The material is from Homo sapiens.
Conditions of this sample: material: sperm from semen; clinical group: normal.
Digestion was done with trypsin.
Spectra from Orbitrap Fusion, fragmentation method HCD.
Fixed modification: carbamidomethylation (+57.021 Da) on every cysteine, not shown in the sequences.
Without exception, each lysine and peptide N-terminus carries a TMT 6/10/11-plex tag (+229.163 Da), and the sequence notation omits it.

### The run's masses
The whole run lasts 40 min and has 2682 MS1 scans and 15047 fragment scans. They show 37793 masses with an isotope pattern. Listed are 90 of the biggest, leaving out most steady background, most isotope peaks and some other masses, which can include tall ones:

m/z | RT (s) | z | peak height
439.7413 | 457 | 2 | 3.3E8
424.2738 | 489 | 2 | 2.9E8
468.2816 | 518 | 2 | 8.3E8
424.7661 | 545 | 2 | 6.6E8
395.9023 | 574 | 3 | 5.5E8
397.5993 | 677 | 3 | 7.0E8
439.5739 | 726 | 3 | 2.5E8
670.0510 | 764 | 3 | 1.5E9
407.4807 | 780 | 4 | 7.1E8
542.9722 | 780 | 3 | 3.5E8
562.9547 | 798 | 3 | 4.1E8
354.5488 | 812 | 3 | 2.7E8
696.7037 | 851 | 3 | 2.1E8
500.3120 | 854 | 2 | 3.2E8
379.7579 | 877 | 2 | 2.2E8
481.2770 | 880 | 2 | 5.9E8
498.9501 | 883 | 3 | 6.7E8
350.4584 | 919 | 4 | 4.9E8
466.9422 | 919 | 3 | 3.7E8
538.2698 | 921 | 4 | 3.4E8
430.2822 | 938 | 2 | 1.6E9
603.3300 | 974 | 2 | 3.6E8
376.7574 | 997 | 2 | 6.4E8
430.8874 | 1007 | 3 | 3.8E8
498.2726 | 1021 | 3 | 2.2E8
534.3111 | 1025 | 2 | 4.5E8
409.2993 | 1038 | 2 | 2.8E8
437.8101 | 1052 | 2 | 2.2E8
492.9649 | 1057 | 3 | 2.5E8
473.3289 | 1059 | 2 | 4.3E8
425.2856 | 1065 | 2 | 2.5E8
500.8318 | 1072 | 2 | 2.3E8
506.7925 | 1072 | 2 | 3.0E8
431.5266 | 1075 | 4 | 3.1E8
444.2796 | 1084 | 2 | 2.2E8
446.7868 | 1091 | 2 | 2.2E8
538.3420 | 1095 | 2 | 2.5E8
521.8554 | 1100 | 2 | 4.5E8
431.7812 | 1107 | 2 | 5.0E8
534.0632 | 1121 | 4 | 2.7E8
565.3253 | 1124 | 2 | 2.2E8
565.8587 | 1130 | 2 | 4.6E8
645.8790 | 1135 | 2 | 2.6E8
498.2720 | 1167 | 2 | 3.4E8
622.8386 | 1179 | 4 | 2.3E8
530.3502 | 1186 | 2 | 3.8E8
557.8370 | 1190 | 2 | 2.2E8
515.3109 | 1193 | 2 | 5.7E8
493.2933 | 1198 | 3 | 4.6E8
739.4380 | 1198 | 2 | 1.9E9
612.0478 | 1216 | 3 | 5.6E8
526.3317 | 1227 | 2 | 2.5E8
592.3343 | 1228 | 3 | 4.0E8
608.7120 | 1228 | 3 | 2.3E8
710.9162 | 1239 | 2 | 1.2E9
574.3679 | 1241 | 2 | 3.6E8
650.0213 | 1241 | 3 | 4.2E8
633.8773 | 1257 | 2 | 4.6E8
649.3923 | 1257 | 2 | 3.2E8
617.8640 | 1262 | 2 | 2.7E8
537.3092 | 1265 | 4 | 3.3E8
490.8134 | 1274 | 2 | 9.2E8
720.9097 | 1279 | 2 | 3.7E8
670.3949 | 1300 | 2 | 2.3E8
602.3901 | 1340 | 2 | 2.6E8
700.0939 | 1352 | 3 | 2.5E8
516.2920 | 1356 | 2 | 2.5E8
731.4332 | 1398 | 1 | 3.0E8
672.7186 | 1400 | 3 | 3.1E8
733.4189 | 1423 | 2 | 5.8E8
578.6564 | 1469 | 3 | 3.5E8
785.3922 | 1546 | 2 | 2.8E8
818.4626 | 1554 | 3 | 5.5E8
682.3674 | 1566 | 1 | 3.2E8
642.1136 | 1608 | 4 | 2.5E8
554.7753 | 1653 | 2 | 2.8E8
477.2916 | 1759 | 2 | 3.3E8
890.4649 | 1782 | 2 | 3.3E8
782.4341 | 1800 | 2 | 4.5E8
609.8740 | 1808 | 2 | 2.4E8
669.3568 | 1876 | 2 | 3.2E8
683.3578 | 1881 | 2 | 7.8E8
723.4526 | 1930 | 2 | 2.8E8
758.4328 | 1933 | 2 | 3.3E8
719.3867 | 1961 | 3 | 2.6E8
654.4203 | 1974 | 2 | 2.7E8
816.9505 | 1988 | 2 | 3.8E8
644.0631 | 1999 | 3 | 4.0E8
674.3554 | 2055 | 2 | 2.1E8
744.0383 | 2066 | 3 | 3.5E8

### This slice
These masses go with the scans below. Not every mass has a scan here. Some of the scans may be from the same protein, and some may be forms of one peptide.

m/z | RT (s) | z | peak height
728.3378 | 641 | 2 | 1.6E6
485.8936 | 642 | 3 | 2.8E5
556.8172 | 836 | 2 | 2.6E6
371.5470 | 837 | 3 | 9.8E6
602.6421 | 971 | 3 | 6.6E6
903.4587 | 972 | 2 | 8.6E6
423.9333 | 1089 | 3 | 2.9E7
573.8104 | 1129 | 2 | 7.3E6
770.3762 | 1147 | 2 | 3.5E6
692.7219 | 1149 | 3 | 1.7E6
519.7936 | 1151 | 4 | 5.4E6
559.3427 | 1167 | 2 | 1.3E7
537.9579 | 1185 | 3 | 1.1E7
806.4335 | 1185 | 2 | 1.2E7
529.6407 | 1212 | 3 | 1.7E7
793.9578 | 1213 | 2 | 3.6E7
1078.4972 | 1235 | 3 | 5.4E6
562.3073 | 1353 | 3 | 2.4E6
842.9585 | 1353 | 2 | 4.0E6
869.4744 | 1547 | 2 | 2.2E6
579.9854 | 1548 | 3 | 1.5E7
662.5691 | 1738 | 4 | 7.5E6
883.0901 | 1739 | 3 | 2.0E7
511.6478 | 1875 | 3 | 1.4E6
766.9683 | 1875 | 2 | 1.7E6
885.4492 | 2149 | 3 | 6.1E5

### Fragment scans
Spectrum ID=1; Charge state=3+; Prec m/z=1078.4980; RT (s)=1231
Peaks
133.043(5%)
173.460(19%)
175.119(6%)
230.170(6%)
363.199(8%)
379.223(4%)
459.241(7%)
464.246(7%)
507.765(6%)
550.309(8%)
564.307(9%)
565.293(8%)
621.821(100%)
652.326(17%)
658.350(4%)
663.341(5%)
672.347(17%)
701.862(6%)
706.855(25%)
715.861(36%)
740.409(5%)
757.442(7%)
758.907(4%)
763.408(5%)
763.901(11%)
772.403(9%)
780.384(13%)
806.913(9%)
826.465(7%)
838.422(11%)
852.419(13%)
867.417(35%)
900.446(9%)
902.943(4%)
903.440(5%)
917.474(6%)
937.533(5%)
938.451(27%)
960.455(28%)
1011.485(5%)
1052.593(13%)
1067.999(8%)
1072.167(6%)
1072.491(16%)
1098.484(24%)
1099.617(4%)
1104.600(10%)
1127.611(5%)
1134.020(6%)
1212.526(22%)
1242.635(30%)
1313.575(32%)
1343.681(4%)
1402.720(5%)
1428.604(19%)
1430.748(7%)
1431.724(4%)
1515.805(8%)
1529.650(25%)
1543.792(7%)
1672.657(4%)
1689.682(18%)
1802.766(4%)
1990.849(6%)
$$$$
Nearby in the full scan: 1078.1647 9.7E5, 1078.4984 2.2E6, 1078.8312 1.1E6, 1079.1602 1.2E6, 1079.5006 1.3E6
Explained peaks: 133.043 [immonium C(cam)]; 175.119 [y1]; 230.170 [intact tag]; 363.199 [y3]; 379.223 [b4 2+]; 459.241 [b5 2+]; 464.246 [y4]; 507.765 [b6 2+]; 564.307 [b7 2+]; 565.293 [y5]; 621.821 [b8 2+]; 652.326 [y6]; 663.341 [b9-H2O 2+]; 672.347 [b9 2+]; 706.855 [b10-H2O 2+]; 715.861 [b10 2+]; 740.409 [b4-NH3]; 757.442 [b4]; 772.403 [b11 2+]; 780.384 [y7]; 852.419 [b12 2+]; 867.417 [y8]; 900.446 [b5-NH3]; 902.943 [b13 2+]; 903.440 [b13 2+ isotope]; 917.474 [b5]; 938.451 [y9]; 960.455 [b14 2+]; 1067.999 [b16 2+]; 1072.167 [p-H2O 3+]; 1072.491 [p-NH3 3+]; 1098.484 [y10]; 1099.617 [a7]; 1127.611 [b7]; 1212.526 [y11]; 1242.635 [b8]; 1313.575 [y12]; 1343.681 [b9]; 1428.604 [y13]; 1515.805 [a11]; 1529.650 [y14]; 1543.792 [b11]; 1672.657 [y15-NH3]; 1689.682 [y15]; 1802.766 [y16]; 1990.849 [y18]
Assignment: LREECPLDTSLCTDTNCASQSTTSTR as its M+1 isotope
Confidence: 99%
From: Protein MENT (MENT, Q9BUN1)

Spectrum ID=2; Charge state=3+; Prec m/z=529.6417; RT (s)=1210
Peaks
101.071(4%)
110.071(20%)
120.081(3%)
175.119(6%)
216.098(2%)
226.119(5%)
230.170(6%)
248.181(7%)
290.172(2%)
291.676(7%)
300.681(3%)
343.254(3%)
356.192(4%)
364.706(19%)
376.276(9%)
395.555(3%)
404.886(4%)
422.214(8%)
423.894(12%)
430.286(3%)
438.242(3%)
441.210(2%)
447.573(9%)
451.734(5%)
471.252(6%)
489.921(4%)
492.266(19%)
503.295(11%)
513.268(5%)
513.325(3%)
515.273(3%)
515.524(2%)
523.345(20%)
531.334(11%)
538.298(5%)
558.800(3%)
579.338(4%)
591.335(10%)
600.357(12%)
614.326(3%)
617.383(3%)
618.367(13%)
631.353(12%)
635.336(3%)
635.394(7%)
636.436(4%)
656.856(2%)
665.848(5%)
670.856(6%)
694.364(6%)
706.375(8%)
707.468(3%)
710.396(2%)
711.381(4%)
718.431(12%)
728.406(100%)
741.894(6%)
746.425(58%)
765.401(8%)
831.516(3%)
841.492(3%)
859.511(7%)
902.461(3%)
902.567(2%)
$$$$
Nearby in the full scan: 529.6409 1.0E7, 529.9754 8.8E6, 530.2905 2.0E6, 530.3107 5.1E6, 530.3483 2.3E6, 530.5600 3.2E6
Explained peaks: 101.071 [immonium Q]; 175.119 [y1]; 216.098 [int SQ]; 226.119 [int PQ]; 230.170 [intact tag]; 343.254 [b1]; 356.192 [y6-NH3 2+]; 364.706 [y6 2+]; 430.286 [b2]; 441.210 [int PQSQ]; 503.295 [y4]; 513.325 [b3-H2O]; 531.334 [b3]; 600.357 [b4-H2O]; 614.326 [y5-NH3]; 618.367 [b4]; 631.353 [y5]; 710.396 [y6-H2O]; 711.381 [y6-NH3]; 718.431 [a5]; 728.406 [y6]; 746.425 [b5]; 831.516 [a6]; 841.492 [y7]; 859.511 [b6]
Assignment: LSTSQIPQSQIR
Confidence: 99%
From: Carnitine O-palmitoyltransferase 1, muscle isoform (CPT1B, Q92523)

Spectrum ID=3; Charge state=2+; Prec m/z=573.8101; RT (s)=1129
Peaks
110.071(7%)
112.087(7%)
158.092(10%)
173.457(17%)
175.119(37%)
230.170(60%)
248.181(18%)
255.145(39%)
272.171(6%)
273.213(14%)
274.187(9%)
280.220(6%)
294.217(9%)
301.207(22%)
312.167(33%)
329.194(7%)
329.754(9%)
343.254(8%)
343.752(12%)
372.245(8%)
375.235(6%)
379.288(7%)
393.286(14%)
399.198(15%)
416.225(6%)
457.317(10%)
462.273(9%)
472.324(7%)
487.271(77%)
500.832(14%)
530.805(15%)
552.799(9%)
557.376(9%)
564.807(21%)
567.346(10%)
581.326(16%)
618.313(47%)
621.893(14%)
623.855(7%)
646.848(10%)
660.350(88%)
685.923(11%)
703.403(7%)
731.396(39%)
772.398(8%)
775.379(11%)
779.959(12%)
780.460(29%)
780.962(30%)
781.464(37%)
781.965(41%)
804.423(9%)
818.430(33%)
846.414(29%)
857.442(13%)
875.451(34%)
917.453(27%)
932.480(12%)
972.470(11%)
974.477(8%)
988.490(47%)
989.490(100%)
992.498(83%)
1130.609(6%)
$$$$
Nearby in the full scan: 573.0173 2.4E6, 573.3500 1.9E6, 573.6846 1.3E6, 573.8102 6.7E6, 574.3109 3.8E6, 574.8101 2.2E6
Explained peaks: 112.087 [immonium R-NH3]; 158.092 [y1-NH3]; 175.119 [y1]; 230.170 [intact tag]; 255.145 [y2-NH3]; 272.171 [y2]; 273.213 [a1]; 301.207 [b1]; 312.167 [y3-NH3]; 329.194 [y3]; 372.245 [b2]; 399.198 [y4-NH3]; 416.225 [y4]; 487.271 [b3]; 564.807 [p-H2O 2+]; 618.313 [b4]; 660.350 [y6]; 703.403 [a5]; 731.396 [b5]; 775.379 [y7]; 818.430 [b6]; 846.414 [y8]; 857.442 [b7-H2O]; 875.451 [b7]
Assignment: AADMLSGPR
Confidence: 99%
From: Delta-1-pyrroline-5-carboxylate dehydrogenase, mitochondrial (ALDH4A1, P30038)

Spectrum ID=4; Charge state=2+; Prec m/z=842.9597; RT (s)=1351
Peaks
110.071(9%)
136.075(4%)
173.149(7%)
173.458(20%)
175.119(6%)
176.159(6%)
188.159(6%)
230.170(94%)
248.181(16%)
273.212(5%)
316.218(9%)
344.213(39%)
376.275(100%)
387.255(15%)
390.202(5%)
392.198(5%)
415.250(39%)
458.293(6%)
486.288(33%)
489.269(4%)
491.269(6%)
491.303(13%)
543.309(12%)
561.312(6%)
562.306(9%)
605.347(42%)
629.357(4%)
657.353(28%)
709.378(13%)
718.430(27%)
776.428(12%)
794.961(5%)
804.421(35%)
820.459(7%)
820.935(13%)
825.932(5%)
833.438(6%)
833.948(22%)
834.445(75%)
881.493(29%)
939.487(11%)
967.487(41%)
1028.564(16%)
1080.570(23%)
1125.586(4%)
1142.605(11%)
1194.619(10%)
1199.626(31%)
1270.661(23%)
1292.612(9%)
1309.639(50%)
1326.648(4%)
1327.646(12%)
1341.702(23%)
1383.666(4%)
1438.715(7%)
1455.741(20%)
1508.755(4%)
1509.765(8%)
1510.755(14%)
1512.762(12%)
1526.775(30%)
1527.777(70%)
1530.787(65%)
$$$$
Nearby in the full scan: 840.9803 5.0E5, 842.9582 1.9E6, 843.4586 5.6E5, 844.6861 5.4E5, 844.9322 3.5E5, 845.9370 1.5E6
Explained peaks: 136.075 [immonium Y]; 230.170 [intact tag]; 316.218 [a1]; 344.213 [b1]; 376.275 [y1]; 387.255 [a2]; 415.250 [b2]; 458.293 [a3]; 486.288 [b3]; 491.303 [y2]; 543.309 [b4]; 605.347 [y3]; 629.357 [a5]; 657.353 [b5]; 718.430 [y4]; 776.428 [a6]; 804.421 [b6]; 833.948 [p-H2O 2+]; 834.445 [p-NH3 2+]; 881.493 [y5]; 939.487 [a7]; 967.487 [b7]; 1028.564 [y6]; 1080.570 [b8]; 1125.586 [y7-NH3]; 1142.605 [y7]; 1194.619 [b9]; 1199.626 [y8]; 1270.661 [y9]; 1292.612 [b10-NH3]; 1309.639 [b10]; 1341.702 [y10]
Assignment: NAAGNFYINDK
Confidence: 99%
From: Delta-1-pyrroline-5-carboxylate dehydrogenase, mitochondrial (ALDH4A1, P30038)
Probably mixed in: AGAGSATLSMAYAGAR [z=2] - 175.119 [y1]; 1326.648 [y14]; 1383.666 [y15]; 1438.715 [b14]; 1509.765 [b15]

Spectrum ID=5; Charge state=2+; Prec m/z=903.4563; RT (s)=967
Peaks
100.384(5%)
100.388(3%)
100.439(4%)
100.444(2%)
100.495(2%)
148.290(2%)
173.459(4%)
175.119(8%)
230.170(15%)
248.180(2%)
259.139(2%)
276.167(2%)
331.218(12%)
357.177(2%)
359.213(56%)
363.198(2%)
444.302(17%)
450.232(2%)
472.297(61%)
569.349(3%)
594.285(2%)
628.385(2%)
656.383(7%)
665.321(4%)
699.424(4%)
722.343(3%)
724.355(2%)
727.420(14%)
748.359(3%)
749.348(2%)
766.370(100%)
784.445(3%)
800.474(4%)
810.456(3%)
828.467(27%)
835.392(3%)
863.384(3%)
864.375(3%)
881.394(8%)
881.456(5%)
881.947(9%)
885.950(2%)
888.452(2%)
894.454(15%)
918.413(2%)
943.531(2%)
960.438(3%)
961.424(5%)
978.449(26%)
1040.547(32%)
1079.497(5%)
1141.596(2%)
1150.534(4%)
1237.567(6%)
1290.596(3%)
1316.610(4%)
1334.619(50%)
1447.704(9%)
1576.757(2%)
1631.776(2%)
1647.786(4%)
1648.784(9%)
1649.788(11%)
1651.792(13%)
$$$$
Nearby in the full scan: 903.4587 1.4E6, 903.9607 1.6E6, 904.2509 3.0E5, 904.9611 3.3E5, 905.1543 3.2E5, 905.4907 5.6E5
Explained peaks: 175.119 [y1]; 230.170 [intact tag]; 259.139 [y2-NH3]; 276.167 [y2]; 331.218 [a1]; 357.177 [int PSAT]; 359.213 [b1]; 363.198 [y3]; 444.302 [a2]; 450.232 [y4]; 472.297 [b2]; 569.349 [b3]; 594.285 [y6]; 628.385 [a4]; 656.383 [b4]; 665.321 [y7]; 699.424 [a5]; 724.355 [y15 2+]; 727.420 [b5]; 748.359 [y8-H2O]; 749.348 [y8-NH3]; 766.370 [y8]; 800.474 [a6]; 810.456 [b6-H2O]; 828.467 [b6]; 863.384 [y9-H2O]; 864.375 [y9-NH3]; 881.394 [y9]; 894.454 [p-H2O 2+]; 960.438 [y10-H2O]; 961.424 [y10-NH3]; 978.449 [y10]; 1040.547 [b8]; 1079.497 [y11]; 1141.596 [b9]; 1150.534 [y12]; 1237.567 [y13]; 1316.610 [y14-H2O]; 1334.619 [y14]; 1447.704 [y15]
Assignment: ELPSATPN(deam)TAGSSSTR
Confidence: 99%
From: Protein MENT (MENT, Q9BUN1)

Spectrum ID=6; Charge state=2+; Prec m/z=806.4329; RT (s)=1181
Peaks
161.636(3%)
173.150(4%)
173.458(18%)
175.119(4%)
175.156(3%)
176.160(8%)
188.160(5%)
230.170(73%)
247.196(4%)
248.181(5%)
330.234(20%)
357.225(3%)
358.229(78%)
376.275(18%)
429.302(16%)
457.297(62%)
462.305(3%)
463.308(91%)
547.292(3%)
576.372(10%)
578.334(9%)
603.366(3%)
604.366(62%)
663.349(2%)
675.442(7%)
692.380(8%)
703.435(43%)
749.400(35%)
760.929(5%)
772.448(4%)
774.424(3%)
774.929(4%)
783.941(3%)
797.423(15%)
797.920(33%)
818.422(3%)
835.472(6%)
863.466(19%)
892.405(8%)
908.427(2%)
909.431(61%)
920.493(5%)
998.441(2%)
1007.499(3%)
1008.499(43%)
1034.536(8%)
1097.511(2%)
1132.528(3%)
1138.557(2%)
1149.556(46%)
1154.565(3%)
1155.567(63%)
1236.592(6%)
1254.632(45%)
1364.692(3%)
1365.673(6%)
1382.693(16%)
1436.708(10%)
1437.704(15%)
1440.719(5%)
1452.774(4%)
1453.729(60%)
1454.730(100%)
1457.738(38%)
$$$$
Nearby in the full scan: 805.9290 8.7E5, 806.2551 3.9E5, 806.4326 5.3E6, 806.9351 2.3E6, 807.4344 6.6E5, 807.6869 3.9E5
Explained peaks: 230.170 [intact tag]; 330.234 [a1]; 358.229 [b1]; 376.275 [y1]; 429.302 [a2]; 457.297 [b2]; 463.308 [y2]; 576.372 [a3]; 578.334 [y3]; 604.366 [b3]; 675.442 [a4]; 692.380 [y4]; 703.435 [b4]; 749.400 [y5]; 797.423 [p-H2O 2+]; 797.920 [p-NH3 2+]; 835.472 [a5]; 863.466 [b5]; 892.405 [y6-NH3]; 909.431 [y6]; 920.493 [b6]; 1008.499 [y7]; 1034.536 [b7]; 1132.528 [b8-NH3]; 1149.556 [b8]; 1155.567 [y8]; 1236.592 [b9]; 1254.632 [y9]
Assignment: QVFVCGNDSK
Confidence: 99%
From: Metalloreductase STEAP4 (STEAP4, Q687X5)

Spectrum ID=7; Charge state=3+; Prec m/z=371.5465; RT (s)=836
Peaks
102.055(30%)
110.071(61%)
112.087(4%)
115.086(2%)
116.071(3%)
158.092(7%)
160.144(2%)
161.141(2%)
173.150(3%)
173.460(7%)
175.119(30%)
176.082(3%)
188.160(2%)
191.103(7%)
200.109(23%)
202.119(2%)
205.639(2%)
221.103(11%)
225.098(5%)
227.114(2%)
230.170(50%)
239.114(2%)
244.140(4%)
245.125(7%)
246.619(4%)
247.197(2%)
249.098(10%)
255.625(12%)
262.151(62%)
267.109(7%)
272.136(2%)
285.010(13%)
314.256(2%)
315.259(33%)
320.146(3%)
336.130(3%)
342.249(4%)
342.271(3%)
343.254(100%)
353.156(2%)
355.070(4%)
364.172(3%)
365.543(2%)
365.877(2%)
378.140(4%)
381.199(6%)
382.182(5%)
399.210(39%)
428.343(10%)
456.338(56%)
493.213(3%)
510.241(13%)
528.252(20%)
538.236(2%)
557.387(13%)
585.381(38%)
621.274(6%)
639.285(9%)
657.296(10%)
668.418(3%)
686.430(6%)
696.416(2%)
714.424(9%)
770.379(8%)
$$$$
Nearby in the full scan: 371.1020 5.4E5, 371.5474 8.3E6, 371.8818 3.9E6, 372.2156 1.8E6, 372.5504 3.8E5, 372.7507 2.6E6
Explained peaks: 102.055 [immonium E]; 110.071 [immonium H]; 112.087 [immonium R-NH3]; 158.092 [y1-NH3]; 175.119 [y1]; 191.103 [y3-H2O 2+]; 200.109 [y3 2+]; 225.098 [int HS]; 230.170 [intact tag]; 239.114 [int EH-CO]; 244.140 [y2-H2O]; 245.125 [y2-NH3]; 249.098 [int EH-H2O]; 255.625 [y4-H2O 2+]; 262.151 [y2]; 267.109 [int EH]; 315.259 [a1]; 320.146 [y5-H2O 2+]; 343.254 [b1]; 365.543 [p-H2O 3+]; 365.877 [p-H2O 3+ isotope]; 381.199 [y3-H2O]; 382.182 [y3-NH3]; 399.210 [y3]; 428.343 [a2]; 456.338 [b2]; 510.241 [y4-H2O]; 528.252 [y4]; 557.387 [a3]; 585.381 [b3]; 639.285 [y5-H2O]; 657.296 [y5]; 686.430 [a4]; 696.416 [b4-H2O]; 714.424 [b4]; 770.379 [y6]
Assignment: LLEEHSR
Confidence: 99%
From: Delta-1-pyrroline-5-carboxylate dehydrogenase, mitochondrial (ALDH4A1, P30038)

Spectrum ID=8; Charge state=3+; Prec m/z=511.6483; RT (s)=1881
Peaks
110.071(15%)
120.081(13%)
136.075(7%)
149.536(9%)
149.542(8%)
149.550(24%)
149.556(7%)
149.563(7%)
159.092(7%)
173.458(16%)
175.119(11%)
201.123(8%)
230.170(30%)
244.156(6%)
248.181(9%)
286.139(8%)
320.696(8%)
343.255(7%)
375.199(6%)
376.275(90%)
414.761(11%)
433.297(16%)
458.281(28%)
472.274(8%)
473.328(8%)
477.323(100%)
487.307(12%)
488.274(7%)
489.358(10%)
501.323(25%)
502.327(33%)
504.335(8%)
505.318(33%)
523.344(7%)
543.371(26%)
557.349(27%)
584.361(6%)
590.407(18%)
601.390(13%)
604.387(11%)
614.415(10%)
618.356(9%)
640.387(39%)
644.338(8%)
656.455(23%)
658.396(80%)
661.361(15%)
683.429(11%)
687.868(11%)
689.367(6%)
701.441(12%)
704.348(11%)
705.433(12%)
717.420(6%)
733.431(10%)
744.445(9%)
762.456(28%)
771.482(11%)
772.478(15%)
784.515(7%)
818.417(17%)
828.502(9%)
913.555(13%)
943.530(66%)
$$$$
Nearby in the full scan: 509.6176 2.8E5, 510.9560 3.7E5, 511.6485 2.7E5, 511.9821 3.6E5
Explained peaks: 201.123 [int VT]; 230.170 [intact tag]; 286.139 [int LGD]; 343.255 [b1]; 376.275 [y1]; 458.281 [b2]; 477.323 [y2]; 557.349 [b3]; 590.407 [y3]; 640.387 [b4-H2O]; 658.396 [b4]; 705.433 [y4]; 744.445 [y5-H2O]; 762.456 [y5]; 771.482 [b5]; 828.502 [b6]; 943.530 [b7]
Assignment: LDVTLGDLTK
Confidence: 99%
From: Phosphatidylinositol 3,4,5-trisphosphate 5-phosphatase 2 (INPPL1, O15357)

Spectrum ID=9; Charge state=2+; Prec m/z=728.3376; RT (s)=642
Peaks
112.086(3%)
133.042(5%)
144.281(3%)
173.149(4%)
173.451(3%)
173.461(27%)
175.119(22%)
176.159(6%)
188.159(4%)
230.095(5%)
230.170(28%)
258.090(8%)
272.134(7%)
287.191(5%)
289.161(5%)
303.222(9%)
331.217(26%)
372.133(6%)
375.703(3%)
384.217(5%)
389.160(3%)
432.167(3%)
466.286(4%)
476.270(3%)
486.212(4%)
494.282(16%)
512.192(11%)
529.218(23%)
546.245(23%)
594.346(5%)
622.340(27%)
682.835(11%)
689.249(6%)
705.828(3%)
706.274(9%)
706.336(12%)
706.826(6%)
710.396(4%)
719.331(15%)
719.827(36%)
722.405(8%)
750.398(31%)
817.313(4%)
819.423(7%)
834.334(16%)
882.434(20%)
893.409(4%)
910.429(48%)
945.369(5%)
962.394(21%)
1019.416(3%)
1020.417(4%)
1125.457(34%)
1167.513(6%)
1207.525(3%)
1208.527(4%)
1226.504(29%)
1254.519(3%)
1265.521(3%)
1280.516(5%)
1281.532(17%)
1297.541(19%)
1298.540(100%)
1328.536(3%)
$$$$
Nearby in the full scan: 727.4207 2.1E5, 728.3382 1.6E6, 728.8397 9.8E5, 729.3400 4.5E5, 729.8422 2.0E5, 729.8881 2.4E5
Explained peaks: 112.086 [immonium R-NH3]; 133.042 [immonium C(cam)]; 175.119 [y1]; 230.095 [int CP-CO]; 230.170 [intact tag]; 258.090 [int CP]; 272.134 [y2-NH3]; 289.161 [y2]; 303.222 [a1]; 331.217 [b1]; 372.133 [int PCN]; 432.167 [y3-NH3]; 466.286 [a2]; 476.270 [b2-H2O]; 494.282 [b2]; 529.218 [y4-NH3]; 546.245 [y4]; 594.346 [a3]; 622.340 [b3]; 689.249 [y5-NH3]; 706.274 [y5]; 719.331 [p-H2O 2+]; 719.827 [p-NH3 2+]; 722.405 [a4]; 750.398 [b4]; 817.313 [y6-NH3]; 834.334 [y6]; 882.434 [a5]; 893.409 [b5-NH3]; 910.429 [b5]; 945.369 [y7-NH3]; 962.394 [y7]; 1125.457 [y8]; 1167.513 [b7]
Assignment: TYQQCPCNR
Confidence: 99%
From: Protein MENT (MENT, Q9BUN1)

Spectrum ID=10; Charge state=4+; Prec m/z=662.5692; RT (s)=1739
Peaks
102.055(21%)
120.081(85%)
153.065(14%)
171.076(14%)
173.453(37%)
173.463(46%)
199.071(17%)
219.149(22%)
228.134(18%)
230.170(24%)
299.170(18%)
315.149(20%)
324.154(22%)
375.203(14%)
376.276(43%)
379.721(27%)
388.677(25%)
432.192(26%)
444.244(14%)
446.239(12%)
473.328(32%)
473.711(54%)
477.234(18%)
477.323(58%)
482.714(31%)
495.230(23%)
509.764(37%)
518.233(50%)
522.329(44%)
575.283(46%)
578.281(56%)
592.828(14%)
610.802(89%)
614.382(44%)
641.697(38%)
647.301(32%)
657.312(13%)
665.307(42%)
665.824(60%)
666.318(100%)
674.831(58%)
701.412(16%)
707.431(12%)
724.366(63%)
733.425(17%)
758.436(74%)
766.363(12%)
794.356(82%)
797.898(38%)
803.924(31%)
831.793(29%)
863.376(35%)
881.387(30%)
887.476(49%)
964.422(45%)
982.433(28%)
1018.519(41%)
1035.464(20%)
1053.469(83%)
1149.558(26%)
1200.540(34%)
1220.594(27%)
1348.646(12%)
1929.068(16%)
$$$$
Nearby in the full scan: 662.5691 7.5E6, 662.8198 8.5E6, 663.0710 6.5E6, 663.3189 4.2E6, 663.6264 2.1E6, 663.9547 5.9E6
Explained peaks: 102.055 [immonium E]; 120.081 [immonium F]; 228.134 [int VQ]; 230.170 [intact tag]; 299.170 [int VQA]; 375.203 [int FVQ]; 376.276 [y1]; 379.721 [y5 2+]; 444.244 [y6 2+]; 446.239 [int AFVQ]; 477.234 [b2]; 477.323 [y2]; 509.764 [y7 2+]; 575.283 [y8 2+]; 578.281 [b3]; 610.802 [y9 2+]; 614.382 [y3]; 647.301 [b4-H2O]; 665.307 [b4]; 665.824 [y10-H2O 2+]; 666.318 [y10-NH3 2+]; 674.831 [y10 2+]; 701.412 [y4]; 724.366 [y11 2+]; 758.436 [y5]; 766.363 [a5]; 794.356 [b5]; 797.898 [y12 2+]; 863.376 [b6-H2O]; 881.387 [b6]; 887.476 [y6]; 964.422 [b7-H2O]; 982.433 [b7]; 1018.519 [y7]; 1035.464 [b8-H2O]; 1053.469 [b8]; 1149.558 [y8]; 1200.540 [b9]; 1220.594 [y9]; 1348.646 [y10]
Assignment: SCTSESTAFVQAMMEGSHTK
Confidence: 99%
From: Carnitine O-palmitoyltransferase 1, muscle isoform (CPT1B, Q92523)

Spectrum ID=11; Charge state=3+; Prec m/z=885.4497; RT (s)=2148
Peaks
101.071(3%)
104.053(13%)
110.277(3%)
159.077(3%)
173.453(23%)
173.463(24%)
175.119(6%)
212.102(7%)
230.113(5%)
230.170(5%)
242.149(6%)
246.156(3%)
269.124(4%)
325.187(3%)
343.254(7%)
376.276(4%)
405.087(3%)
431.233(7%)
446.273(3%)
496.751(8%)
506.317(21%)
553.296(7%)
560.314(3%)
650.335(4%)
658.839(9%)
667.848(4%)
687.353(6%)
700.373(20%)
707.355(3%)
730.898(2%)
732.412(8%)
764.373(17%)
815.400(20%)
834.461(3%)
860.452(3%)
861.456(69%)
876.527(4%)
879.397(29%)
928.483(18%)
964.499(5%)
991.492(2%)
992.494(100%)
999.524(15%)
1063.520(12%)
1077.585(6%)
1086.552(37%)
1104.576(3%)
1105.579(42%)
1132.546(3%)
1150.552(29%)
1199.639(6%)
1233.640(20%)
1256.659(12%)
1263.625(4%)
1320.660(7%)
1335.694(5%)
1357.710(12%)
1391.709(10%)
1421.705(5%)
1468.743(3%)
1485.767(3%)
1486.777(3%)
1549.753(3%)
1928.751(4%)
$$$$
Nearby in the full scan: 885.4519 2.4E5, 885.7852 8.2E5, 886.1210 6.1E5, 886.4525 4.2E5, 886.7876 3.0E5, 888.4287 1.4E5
Explained peaks: 101.071 [immonium Q]; 104.053 [immonium M]; 159.077 [int TG]; 175.119 [y1]; 212.102 [int QT-H2O]; 230.113 [int QT]; 230.170 [intact tag]; 242.149 [int IQ]; 246.156 [y2]; 343.254 [b1]; 446.273 [y4]; 506.317 [b2]; 560.314 [y5]; 700.373 [y7-CH4SO]; 707.355 [y6]; 732.412 [b4]; 764.373 [y7]; 815.400 [y8-CH4SO]; 861.456 [b5]; 879.397 [y8]; 928.483 [y9-CH4SO]; 964.499 [a6]; 992.494 [b6]; 999.524 [y10-CH4SO]; 1063.520 [y10]; 1077.585 [a7]; 1086.552 [y11-CH4SO]; 1105.579 [b7]; 1132.546 [y11-H2O]; 1150.552 [y11]; 1199.639 [y12-CH4SO]; 1233.640 [b8]; 1256.659 [y13-CH4SO]; 1263.625 [y12]; 1320.660 [y13]; 1357.710 [y14-CH4SO]; 1391.709 [b10]; 1421.705 [y14]; 1485.767 [y15-CH4SO]; 1486.777 [b11-H2O]; 1549.753 [y15]
Assignment: IYPEEMIQTGISAIDGM(ox)NSIAR
Confidence: 90%
Not ruled out: IYPEEMIQTGISIADGM(ox)NSIAR 5%
From: V-type proton ATPase subunit B, brain isoform (ATP6V1B2, P21281)

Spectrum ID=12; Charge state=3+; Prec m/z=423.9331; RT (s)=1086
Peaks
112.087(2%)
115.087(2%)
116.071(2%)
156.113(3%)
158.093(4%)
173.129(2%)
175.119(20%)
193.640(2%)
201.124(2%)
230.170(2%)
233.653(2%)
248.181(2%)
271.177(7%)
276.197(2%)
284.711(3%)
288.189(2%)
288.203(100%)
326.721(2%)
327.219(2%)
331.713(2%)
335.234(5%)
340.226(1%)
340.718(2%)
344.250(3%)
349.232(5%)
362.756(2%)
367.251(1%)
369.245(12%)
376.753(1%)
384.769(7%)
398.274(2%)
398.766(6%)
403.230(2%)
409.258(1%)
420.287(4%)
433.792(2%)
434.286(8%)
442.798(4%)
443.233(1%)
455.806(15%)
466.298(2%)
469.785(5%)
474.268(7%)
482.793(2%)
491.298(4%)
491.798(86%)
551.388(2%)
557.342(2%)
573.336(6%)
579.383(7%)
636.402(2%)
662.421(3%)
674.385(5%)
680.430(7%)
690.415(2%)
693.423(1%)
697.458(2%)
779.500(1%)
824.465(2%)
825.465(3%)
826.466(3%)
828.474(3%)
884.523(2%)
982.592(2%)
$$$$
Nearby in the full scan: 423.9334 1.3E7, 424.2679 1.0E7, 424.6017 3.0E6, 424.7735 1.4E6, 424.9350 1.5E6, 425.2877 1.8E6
Explained peaks: 112.087 [immonium R-NH3]; 158.093 [y1-NH3]; 173.129 [int TV-CO]; 175.119 [y1]; 193.640 [b1 2+]; 201.124 [int TV]; 230.170 [intact tag]; 233.653 [b2-NH3 2+]; 271.177 [y2-NH3]; 288.203 [y2]; 340.226 [b4-H2O 2+]; 340.718 [b4-NH3 2+]; 349.232 [b4 2+]; 398.766 [b5 2+]; 403.230 [y3]; 434.286 [b6 2+]; 466.298 [b2-NH3]; 474.268 [y4]; 482.793 [b7-H2O 2+]; 491.798 [b7 2+]; 573.336 [y5]; 579.383 [b3-NH3]; 674.385 [y6]; 680.430 [b4-NH3]; 697.458 [b4]; 779.500 [b5-NH3]; 884.523 [y8]; 982.592 [b7]
Assignment: RPLTVADIR
Confidence: 99%
From: Cilia- and flagella-associated protein 77 (CFAP77, Q6ZQR2)

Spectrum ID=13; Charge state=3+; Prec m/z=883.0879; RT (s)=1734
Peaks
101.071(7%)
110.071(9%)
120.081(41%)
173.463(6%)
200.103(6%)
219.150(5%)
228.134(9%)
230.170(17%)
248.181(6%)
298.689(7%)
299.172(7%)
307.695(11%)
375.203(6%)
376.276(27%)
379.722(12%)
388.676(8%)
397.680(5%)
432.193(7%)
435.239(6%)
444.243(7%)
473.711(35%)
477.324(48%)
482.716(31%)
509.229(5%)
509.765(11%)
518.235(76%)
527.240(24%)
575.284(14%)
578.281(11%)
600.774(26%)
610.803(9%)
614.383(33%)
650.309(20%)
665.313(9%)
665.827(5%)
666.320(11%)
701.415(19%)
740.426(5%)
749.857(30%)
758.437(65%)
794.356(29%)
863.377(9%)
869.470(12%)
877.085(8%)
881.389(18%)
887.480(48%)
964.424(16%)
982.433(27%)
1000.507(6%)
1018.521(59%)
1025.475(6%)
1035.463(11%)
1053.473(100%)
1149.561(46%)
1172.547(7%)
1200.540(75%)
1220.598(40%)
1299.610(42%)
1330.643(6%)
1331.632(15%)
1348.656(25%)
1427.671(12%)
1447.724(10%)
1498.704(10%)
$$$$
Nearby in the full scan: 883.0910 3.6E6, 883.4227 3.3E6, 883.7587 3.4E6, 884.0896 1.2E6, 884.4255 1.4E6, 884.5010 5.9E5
The same neutral mass as scan 10, in a different charge state and at about the same time. The peaks in common include that scan's y6 2+, y7, y7 2+, y8, y8 2+, y9, y9 2+ and y10.
Explained peaks: 101.071 [immonium Q]; 110.071 [immonium H]; 120.081 [immonium F]; 200.103 [int QA]; 228.134 [int VQ]; 230.170 [intact tag]; 298.689 [y3-H2O 2+]; 299.172 [int VQA]; 307.695 [y3 2+]; 375.203 [int FVQ]; 376.276 [y1]; 379.722 [y5 2+]; 435.239 [y6-H2O 2+]; 444.243 [y6 2+]; 477.324 [y2]; 509.765 [y7 2+]; 575.284 [y8 2+]; 578.281 [b3]; 610.803 [y9 2+]; 614.383 [y3]; 665.313 [b4]; 665.827 [y10-H2O 2+]; 666.320 [y10-NH3 2+]; 701.415 [y4]; 740.426 [y5-H2O]; 758.437 [y5]; 794.356 [b5]; 863.377 [b6-H2O]; 869.470 [y6-H2O]; 877.085 [p-H2O 3+]; 881.389 [b6]; 887.480 [y6]; 964.424 [b7-H2O]; 982.433 [b7]; 1000.507 [y7-H2O]; 1018.521 [y7]; 1025.475 [a8]; 1035.463 [b8-H2O]; 1053.473 [b8]; 1149.561 [y8]; 1172.547 [a9]; 1200.540 [b9]; 1220.598 [y9]; 1299.610 [b10]; 1330.643 [y10-H2O]; 1331.632 [y10-NH3]; 1348.656 [y10]; 1427.671 [b11]; 1447.724 [y11]; 1498.704 [b12]
Assignment: SCTSESTAFVQAMMEGSHTK
Confidence: 99%
From: Carnitine O-palmitoyltransferase 1, muscle isoform (CPT1B, Q92523)

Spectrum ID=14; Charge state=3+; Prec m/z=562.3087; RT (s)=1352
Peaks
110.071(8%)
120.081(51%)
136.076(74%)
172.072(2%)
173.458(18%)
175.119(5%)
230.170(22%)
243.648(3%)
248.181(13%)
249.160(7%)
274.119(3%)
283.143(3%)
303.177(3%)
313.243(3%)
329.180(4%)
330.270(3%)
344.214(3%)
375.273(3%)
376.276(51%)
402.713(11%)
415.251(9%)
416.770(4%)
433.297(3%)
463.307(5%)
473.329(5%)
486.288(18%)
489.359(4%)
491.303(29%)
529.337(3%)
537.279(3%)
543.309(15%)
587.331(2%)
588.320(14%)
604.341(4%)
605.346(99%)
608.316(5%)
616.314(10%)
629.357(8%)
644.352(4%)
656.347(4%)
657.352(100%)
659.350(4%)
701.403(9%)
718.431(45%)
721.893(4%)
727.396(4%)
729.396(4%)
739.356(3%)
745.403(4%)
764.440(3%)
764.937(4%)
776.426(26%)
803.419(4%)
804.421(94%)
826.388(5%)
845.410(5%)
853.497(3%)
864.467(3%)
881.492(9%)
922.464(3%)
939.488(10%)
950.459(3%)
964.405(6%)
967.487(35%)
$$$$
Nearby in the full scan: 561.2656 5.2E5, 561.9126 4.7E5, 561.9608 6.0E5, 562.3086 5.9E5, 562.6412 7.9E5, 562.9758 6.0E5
Same neutral mass as scan 4, at another charge and at about the same time. The peaks in common include that scan's b5, b6, b7, y1, y2, y3, y4 and y5.
Explained peaks: 120.081 [immonium F]; 136.076 [immonium Y]; 172.072 [int GN]; 230.170 [intact tag]; 303.177 [y3 2+]; 344.214 [b1]; 376.276 [y1]; 415.251 [b2]; 486.288 [b3]; 491.303 [y2]; 543.309 [b4]; 587.331 [y3-H2O]; 588.320 [y3-NH3]; 605.346 [y3]; 629.357 [a5]; 657.352 [b5]; 701.403 [y4-NH3]; 718.431 [y4]; 776.426 [a6]; 804.421 [b6]; 864.467 [y5-NH3]; 881.492 [y5]; 939.488 [a7]; 950.459 [b7-NH3]; 967.487 [b7]
Assignment: NAAGNFYINDK
Confidence: 99%
From: Delta-1-pyrroline-5-carboxylate dehydrogenase, mitochondrial (ALDH4A1, P30038)

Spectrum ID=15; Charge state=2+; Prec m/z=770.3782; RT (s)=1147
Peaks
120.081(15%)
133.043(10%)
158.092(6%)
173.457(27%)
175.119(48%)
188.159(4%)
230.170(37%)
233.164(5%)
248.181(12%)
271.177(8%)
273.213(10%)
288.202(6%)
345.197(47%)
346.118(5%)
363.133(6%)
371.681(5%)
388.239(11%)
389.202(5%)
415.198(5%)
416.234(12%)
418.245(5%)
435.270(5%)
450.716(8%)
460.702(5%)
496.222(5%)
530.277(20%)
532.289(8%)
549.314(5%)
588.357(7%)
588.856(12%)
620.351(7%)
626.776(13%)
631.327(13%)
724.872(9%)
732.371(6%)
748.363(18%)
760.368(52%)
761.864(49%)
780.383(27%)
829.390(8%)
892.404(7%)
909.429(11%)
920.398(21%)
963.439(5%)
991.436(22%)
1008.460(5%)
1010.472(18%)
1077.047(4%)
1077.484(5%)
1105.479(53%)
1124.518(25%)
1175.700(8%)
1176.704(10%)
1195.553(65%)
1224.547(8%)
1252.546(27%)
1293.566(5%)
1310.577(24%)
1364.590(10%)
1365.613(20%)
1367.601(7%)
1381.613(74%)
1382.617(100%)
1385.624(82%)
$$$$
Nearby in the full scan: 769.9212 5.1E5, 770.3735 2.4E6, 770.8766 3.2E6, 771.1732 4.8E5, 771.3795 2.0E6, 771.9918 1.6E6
Explained peaks: 120.081 [immonium F]; 133.043 [immonium C(cam)]; 158.092 [y1-NH3]; 175.119 [y1]; 230.170 [intact tag]; 271.177 [y2-NH3]; 288.202 [y2]; 345.197 [b1]; 346.118 [int CAN]; 388.239 [a2]; 416.234 [b2]; 418.245 [y3-NH3]; 435.270 [y3]; 530.277 [b3]; 532.289 [y4-NH3]; 549.314 [y4]; 620.351 [y5]; 631.327 [b4]; 732.371 [a5]; 760.368 [b5]; 761.864 [p-NH3 2+]; 780.383 [y6]; 892.404 [y7-NH3]; 909.429 [y7]; 920.398 [b6]; 963.439 [a7]; 991.436 [b7]; 1010.472 [y8]; 1077.484 [a8]; 1105.479 [b8]; 1124.518 [y9]; 1195.553 [y10]; 1224.547 [a9]; 1252.546 [b9]
Assignment: DANTECANFIR
Confidence: 99%
From: Semaphorin-3D (SEMA3D, O95025)

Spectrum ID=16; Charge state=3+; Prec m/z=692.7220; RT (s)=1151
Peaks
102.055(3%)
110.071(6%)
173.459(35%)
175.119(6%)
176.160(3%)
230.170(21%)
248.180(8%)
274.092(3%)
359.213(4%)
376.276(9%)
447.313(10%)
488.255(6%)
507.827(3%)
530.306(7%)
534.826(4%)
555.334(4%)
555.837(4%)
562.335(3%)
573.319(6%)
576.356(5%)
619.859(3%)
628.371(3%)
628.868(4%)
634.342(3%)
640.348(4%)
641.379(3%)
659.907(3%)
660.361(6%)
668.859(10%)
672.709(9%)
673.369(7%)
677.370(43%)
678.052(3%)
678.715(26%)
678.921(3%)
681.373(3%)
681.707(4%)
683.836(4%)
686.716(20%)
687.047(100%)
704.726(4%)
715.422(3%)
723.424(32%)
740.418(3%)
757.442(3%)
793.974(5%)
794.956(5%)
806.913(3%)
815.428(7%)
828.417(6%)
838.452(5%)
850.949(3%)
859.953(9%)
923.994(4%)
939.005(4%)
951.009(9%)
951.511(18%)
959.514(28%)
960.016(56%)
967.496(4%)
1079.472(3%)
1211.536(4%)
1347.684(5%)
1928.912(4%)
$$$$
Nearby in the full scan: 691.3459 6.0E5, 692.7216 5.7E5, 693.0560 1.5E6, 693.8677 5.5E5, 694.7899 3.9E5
Explained peaks: 102.055 [immonium E]; 230.170 [intact tag]; 359.213 [b1]; 376.276 [y1]; 447.313 [y2]; 488.255 [b2]; 530.306 [y11 3+]; 555.334 [b7 2+]; 555.837 [b7 2+ isotope]; 573.319 [y12 3+]; 576.356 [y3]; 619.859 [b8 2+]; 660.361 [y9 2+]; 668.859 [b9-NH3 2+]; 677.370 [b9 2+]; 686.716 [p-H2O 3+]; 687.047 [p-NH3 3+]; 723.424 [y4]; 740.418 [b4-NH3]; 757.442 [b4]; 794.956 [y11 2+]; 806.913 [b11-NH3 2+]; 815.428 [b11 2+]; 838.452 [y5]; 850.949 [b12 2+]; 967.496 [y6]
Assignment: EELRPVREDFEAK
Confidence: 99%
From: Bridging integrator 3 (BIN3, Q9NQY0)

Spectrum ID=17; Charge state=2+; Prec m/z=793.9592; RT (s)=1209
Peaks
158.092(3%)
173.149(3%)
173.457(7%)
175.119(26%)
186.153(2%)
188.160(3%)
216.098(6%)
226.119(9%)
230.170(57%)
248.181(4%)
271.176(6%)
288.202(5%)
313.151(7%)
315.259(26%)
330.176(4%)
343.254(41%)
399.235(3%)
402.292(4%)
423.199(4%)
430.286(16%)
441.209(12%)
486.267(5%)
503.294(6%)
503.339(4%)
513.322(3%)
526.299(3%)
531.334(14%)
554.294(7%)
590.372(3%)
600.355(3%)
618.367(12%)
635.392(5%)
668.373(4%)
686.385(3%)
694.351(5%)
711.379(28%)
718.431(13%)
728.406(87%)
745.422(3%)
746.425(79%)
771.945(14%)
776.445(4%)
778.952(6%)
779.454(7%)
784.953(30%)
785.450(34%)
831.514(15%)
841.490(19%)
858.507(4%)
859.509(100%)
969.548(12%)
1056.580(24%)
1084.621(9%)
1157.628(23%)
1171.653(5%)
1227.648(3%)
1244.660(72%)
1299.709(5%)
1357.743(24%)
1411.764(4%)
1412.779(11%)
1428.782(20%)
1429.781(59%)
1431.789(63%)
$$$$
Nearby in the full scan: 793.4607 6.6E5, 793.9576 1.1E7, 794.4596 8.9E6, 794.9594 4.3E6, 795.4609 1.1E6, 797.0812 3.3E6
The same neutral mass as scan 2, in a different charge state and at about the same time. Recurring here: scan 2's b3, b4, b5, b6, y1, y4, y6 and y7.
Explained peaks: 158.092 [y1-NH3]; 175.119 [y1]; 216.098 [int SQ]; 226.119 [int PQ]; 230.170 [intact tag]; 271.176 [y2-NH3]; 288.202 [y2]; 313.151 [int PQS]; 315.259 [a1]; 343.254 [b1]; 399.235 [y3-NH3]; 402.292 [a2]; 430.286 [b2]; 441.209 [int PQSQ]; 486.267 [y4-NH3]; 503.294 [y4]; 503.339 [a3]; 513.322 [b3-H2O]; 531.334 [b3]; 554.294 [int PQSQI]; 590.372 [a4]; 600.355 [b4-H2O]; 618.367 [b4]; 711.379 [y6-NH3]; 718.431 [a5]; 728.406 [y6]; 746.425 [b5]; 784.953 [p-H2O 2+]; 785.450 [p-NH3 2+]; 831.514 [a6]; 841.490 [y7]; 859.509 [b6]; 969.548 [y8]; 1056.580 [y9]; 1084.621 [b8]; 1157.628 [y10]; 1171.653 [b9]; 1244.660 [y11]; 1299.709 [b10]
Assignment: LSTSQIPQSQIR
Confidence: 99%
From: Carnitine O-palmitoyltransferase 1, muscle isoform (CPT1B, Q92523)

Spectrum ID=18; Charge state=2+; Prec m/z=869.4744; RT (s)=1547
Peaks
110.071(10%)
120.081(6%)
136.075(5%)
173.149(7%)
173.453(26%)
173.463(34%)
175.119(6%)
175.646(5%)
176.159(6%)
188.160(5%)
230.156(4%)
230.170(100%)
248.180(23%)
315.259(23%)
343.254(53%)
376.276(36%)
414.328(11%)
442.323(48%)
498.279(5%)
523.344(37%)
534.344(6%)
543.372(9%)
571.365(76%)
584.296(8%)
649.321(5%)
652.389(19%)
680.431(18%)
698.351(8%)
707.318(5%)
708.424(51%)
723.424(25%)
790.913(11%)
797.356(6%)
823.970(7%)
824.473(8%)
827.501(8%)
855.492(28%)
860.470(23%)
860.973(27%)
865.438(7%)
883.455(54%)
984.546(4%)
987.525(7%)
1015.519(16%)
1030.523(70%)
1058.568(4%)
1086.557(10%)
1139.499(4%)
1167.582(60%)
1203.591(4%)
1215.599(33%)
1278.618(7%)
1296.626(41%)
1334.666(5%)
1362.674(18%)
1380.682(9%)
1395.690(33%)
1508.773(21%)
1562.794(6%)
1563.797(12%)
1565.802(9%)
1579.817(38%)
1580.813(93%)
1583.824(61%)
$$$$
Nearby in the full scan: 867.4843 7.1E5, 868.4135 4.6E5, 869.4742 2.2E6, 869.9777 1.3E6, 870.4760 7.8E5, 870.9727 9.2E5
Explained peaks: 110.071 [immonium H]; 120.081 [immonium F]; 230.170 [intact tag]; 315.259 [a1]; 343.254 [b1]; 376.276 [y1]; 414.328 [a2]; 442.323 [b2]; 523.344 [y2]; 543.372 [a3]; 571.365 [b3]; 584.296 [y7 2+]; 652.389 [y3]; 680.431 [a4]; 698.351 [y9 2+]; 708.424 [b4]; 723.424 [y4]; 827.501 [a5]; 855.492 [b5]; 860.470 [p-H2O 2+]; 860.973 [p-H2O 2+ isotope]; 865.438 [y5-H2O]; 883.455 [y5]; 987.525 [a6]; 1015.519 [b6]; 1030.523 [y6]; 1058.568 [a7]; 1086.557 [b7]; 1167.582 [y7]; 1215.599 [b8]; 1278.618 [y8-H2O]; 1296.626 [y8]; 1362.674 [b9]; 1395.690 [y9]
Assignment: LVEHFCAEFK
Confidence: 99%
From: Heat shock protein 105 kDa (HSPH1, Q92598)

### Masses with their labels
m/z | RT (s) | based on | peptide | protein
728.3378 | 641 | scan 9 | TYQQCPCNR | MENT
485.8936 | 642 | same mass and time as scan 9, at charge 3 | TYQQCPCNR | MENT
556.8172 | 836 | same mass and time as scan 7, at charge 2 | LLEEHSR | ALDH4A1
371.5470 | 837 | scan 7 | LLEEHSR | ALDH4A1
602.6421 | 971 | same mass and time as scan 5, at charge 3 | ELPSATPN(deam)TAGSSSTR | MENT
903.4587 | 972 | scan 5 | ELPSATPN(deam)TAGSSSTR | MENT
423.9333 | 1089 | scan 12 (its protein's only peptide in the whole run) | RPLTVADIR | CFAP77 (rests on one peptide)
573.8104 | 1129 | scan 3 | AADMLSGPR | ALDH4A1
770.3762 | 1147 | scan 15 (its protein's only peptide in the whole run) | DANTECANFIR | SEMA3D (rests on one peptide)
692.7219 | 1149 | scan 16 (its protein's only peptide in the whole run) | EELRPVREDFEAK | BIN3 (rests on one peptide)
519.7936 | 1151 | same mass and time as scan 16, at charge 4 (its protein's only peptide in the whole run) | EELRPVREDFEAK | BIN3 (rests on one peptide)
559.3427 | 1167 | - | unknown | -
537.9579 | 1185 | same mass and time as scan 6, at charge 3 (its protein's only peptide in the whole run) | QVFVCGNDSK | STEAP4 (rests on one peptide)
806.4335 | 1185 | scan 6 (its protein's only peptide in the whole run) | QVFVCGNDSK | STEAP4 (rests on one peptide)
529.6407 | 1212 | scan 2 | LSTSQIPQSQIR | CPT1B
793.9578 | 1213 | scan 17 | LSTSQIPQSQIR | CPT1B
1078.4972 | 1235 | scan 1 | LREECPLDTSLCTDTNCASQSTTSTR as its M+1 isotope | MENT
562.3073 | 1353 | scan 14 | NAAGNFYINDK | ALDH4A1
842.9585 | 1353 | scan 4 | NAAGNFYINDK | ALDH4A1
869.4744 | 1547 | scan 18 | LVEHFCAEFK | HSPH1
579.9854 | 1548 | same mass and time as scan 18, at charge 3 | LVEHFCAEFK | HSPH1
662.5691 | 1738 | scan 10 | SCTSESTAFVQAMMEGSHTK | CPT1B
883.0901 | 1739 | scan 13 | SCTSESTAFVQAMMEGSHTK | CPT1B
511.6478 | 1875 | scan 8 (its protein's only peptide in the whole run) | LDVTLGDLTK | INPPL1 (rests on one peptide)
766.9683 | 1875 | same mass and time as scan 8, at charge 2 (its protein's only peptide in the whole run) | LDVTLGDLTK | INPPL1 (rests on one peptide)
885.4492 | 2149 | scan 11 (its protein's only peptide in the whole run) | IYPEEMIQTGISAIDGM(ox)NSIAR | ATP6V1B2 (rests on one peptide)

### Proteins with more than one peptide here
- Scans 1, 5 and 9: 3 peptides of Protein MENT (MENT, Q9BUN1). These scans cover residues 123-138 and 249-283 of its 341 residues.
- Scans 2, 10, 13 and 17: 2 peptides of Carnitine O-palmitoyltransferase 1, muscle isoform (CPT1B, Q92523). These scans cover residues 607-626 and 684-695 of its 772 residues.
- Scans 3, 4, 7 and 14: 3 peptides of Delta-1-pyrroline-5-carboxylate dehydrogenase, mitochondrial (ALDH4A1, P30038). These scans cover residues 131-139, 368-374 and 499-509 of its 563 residues.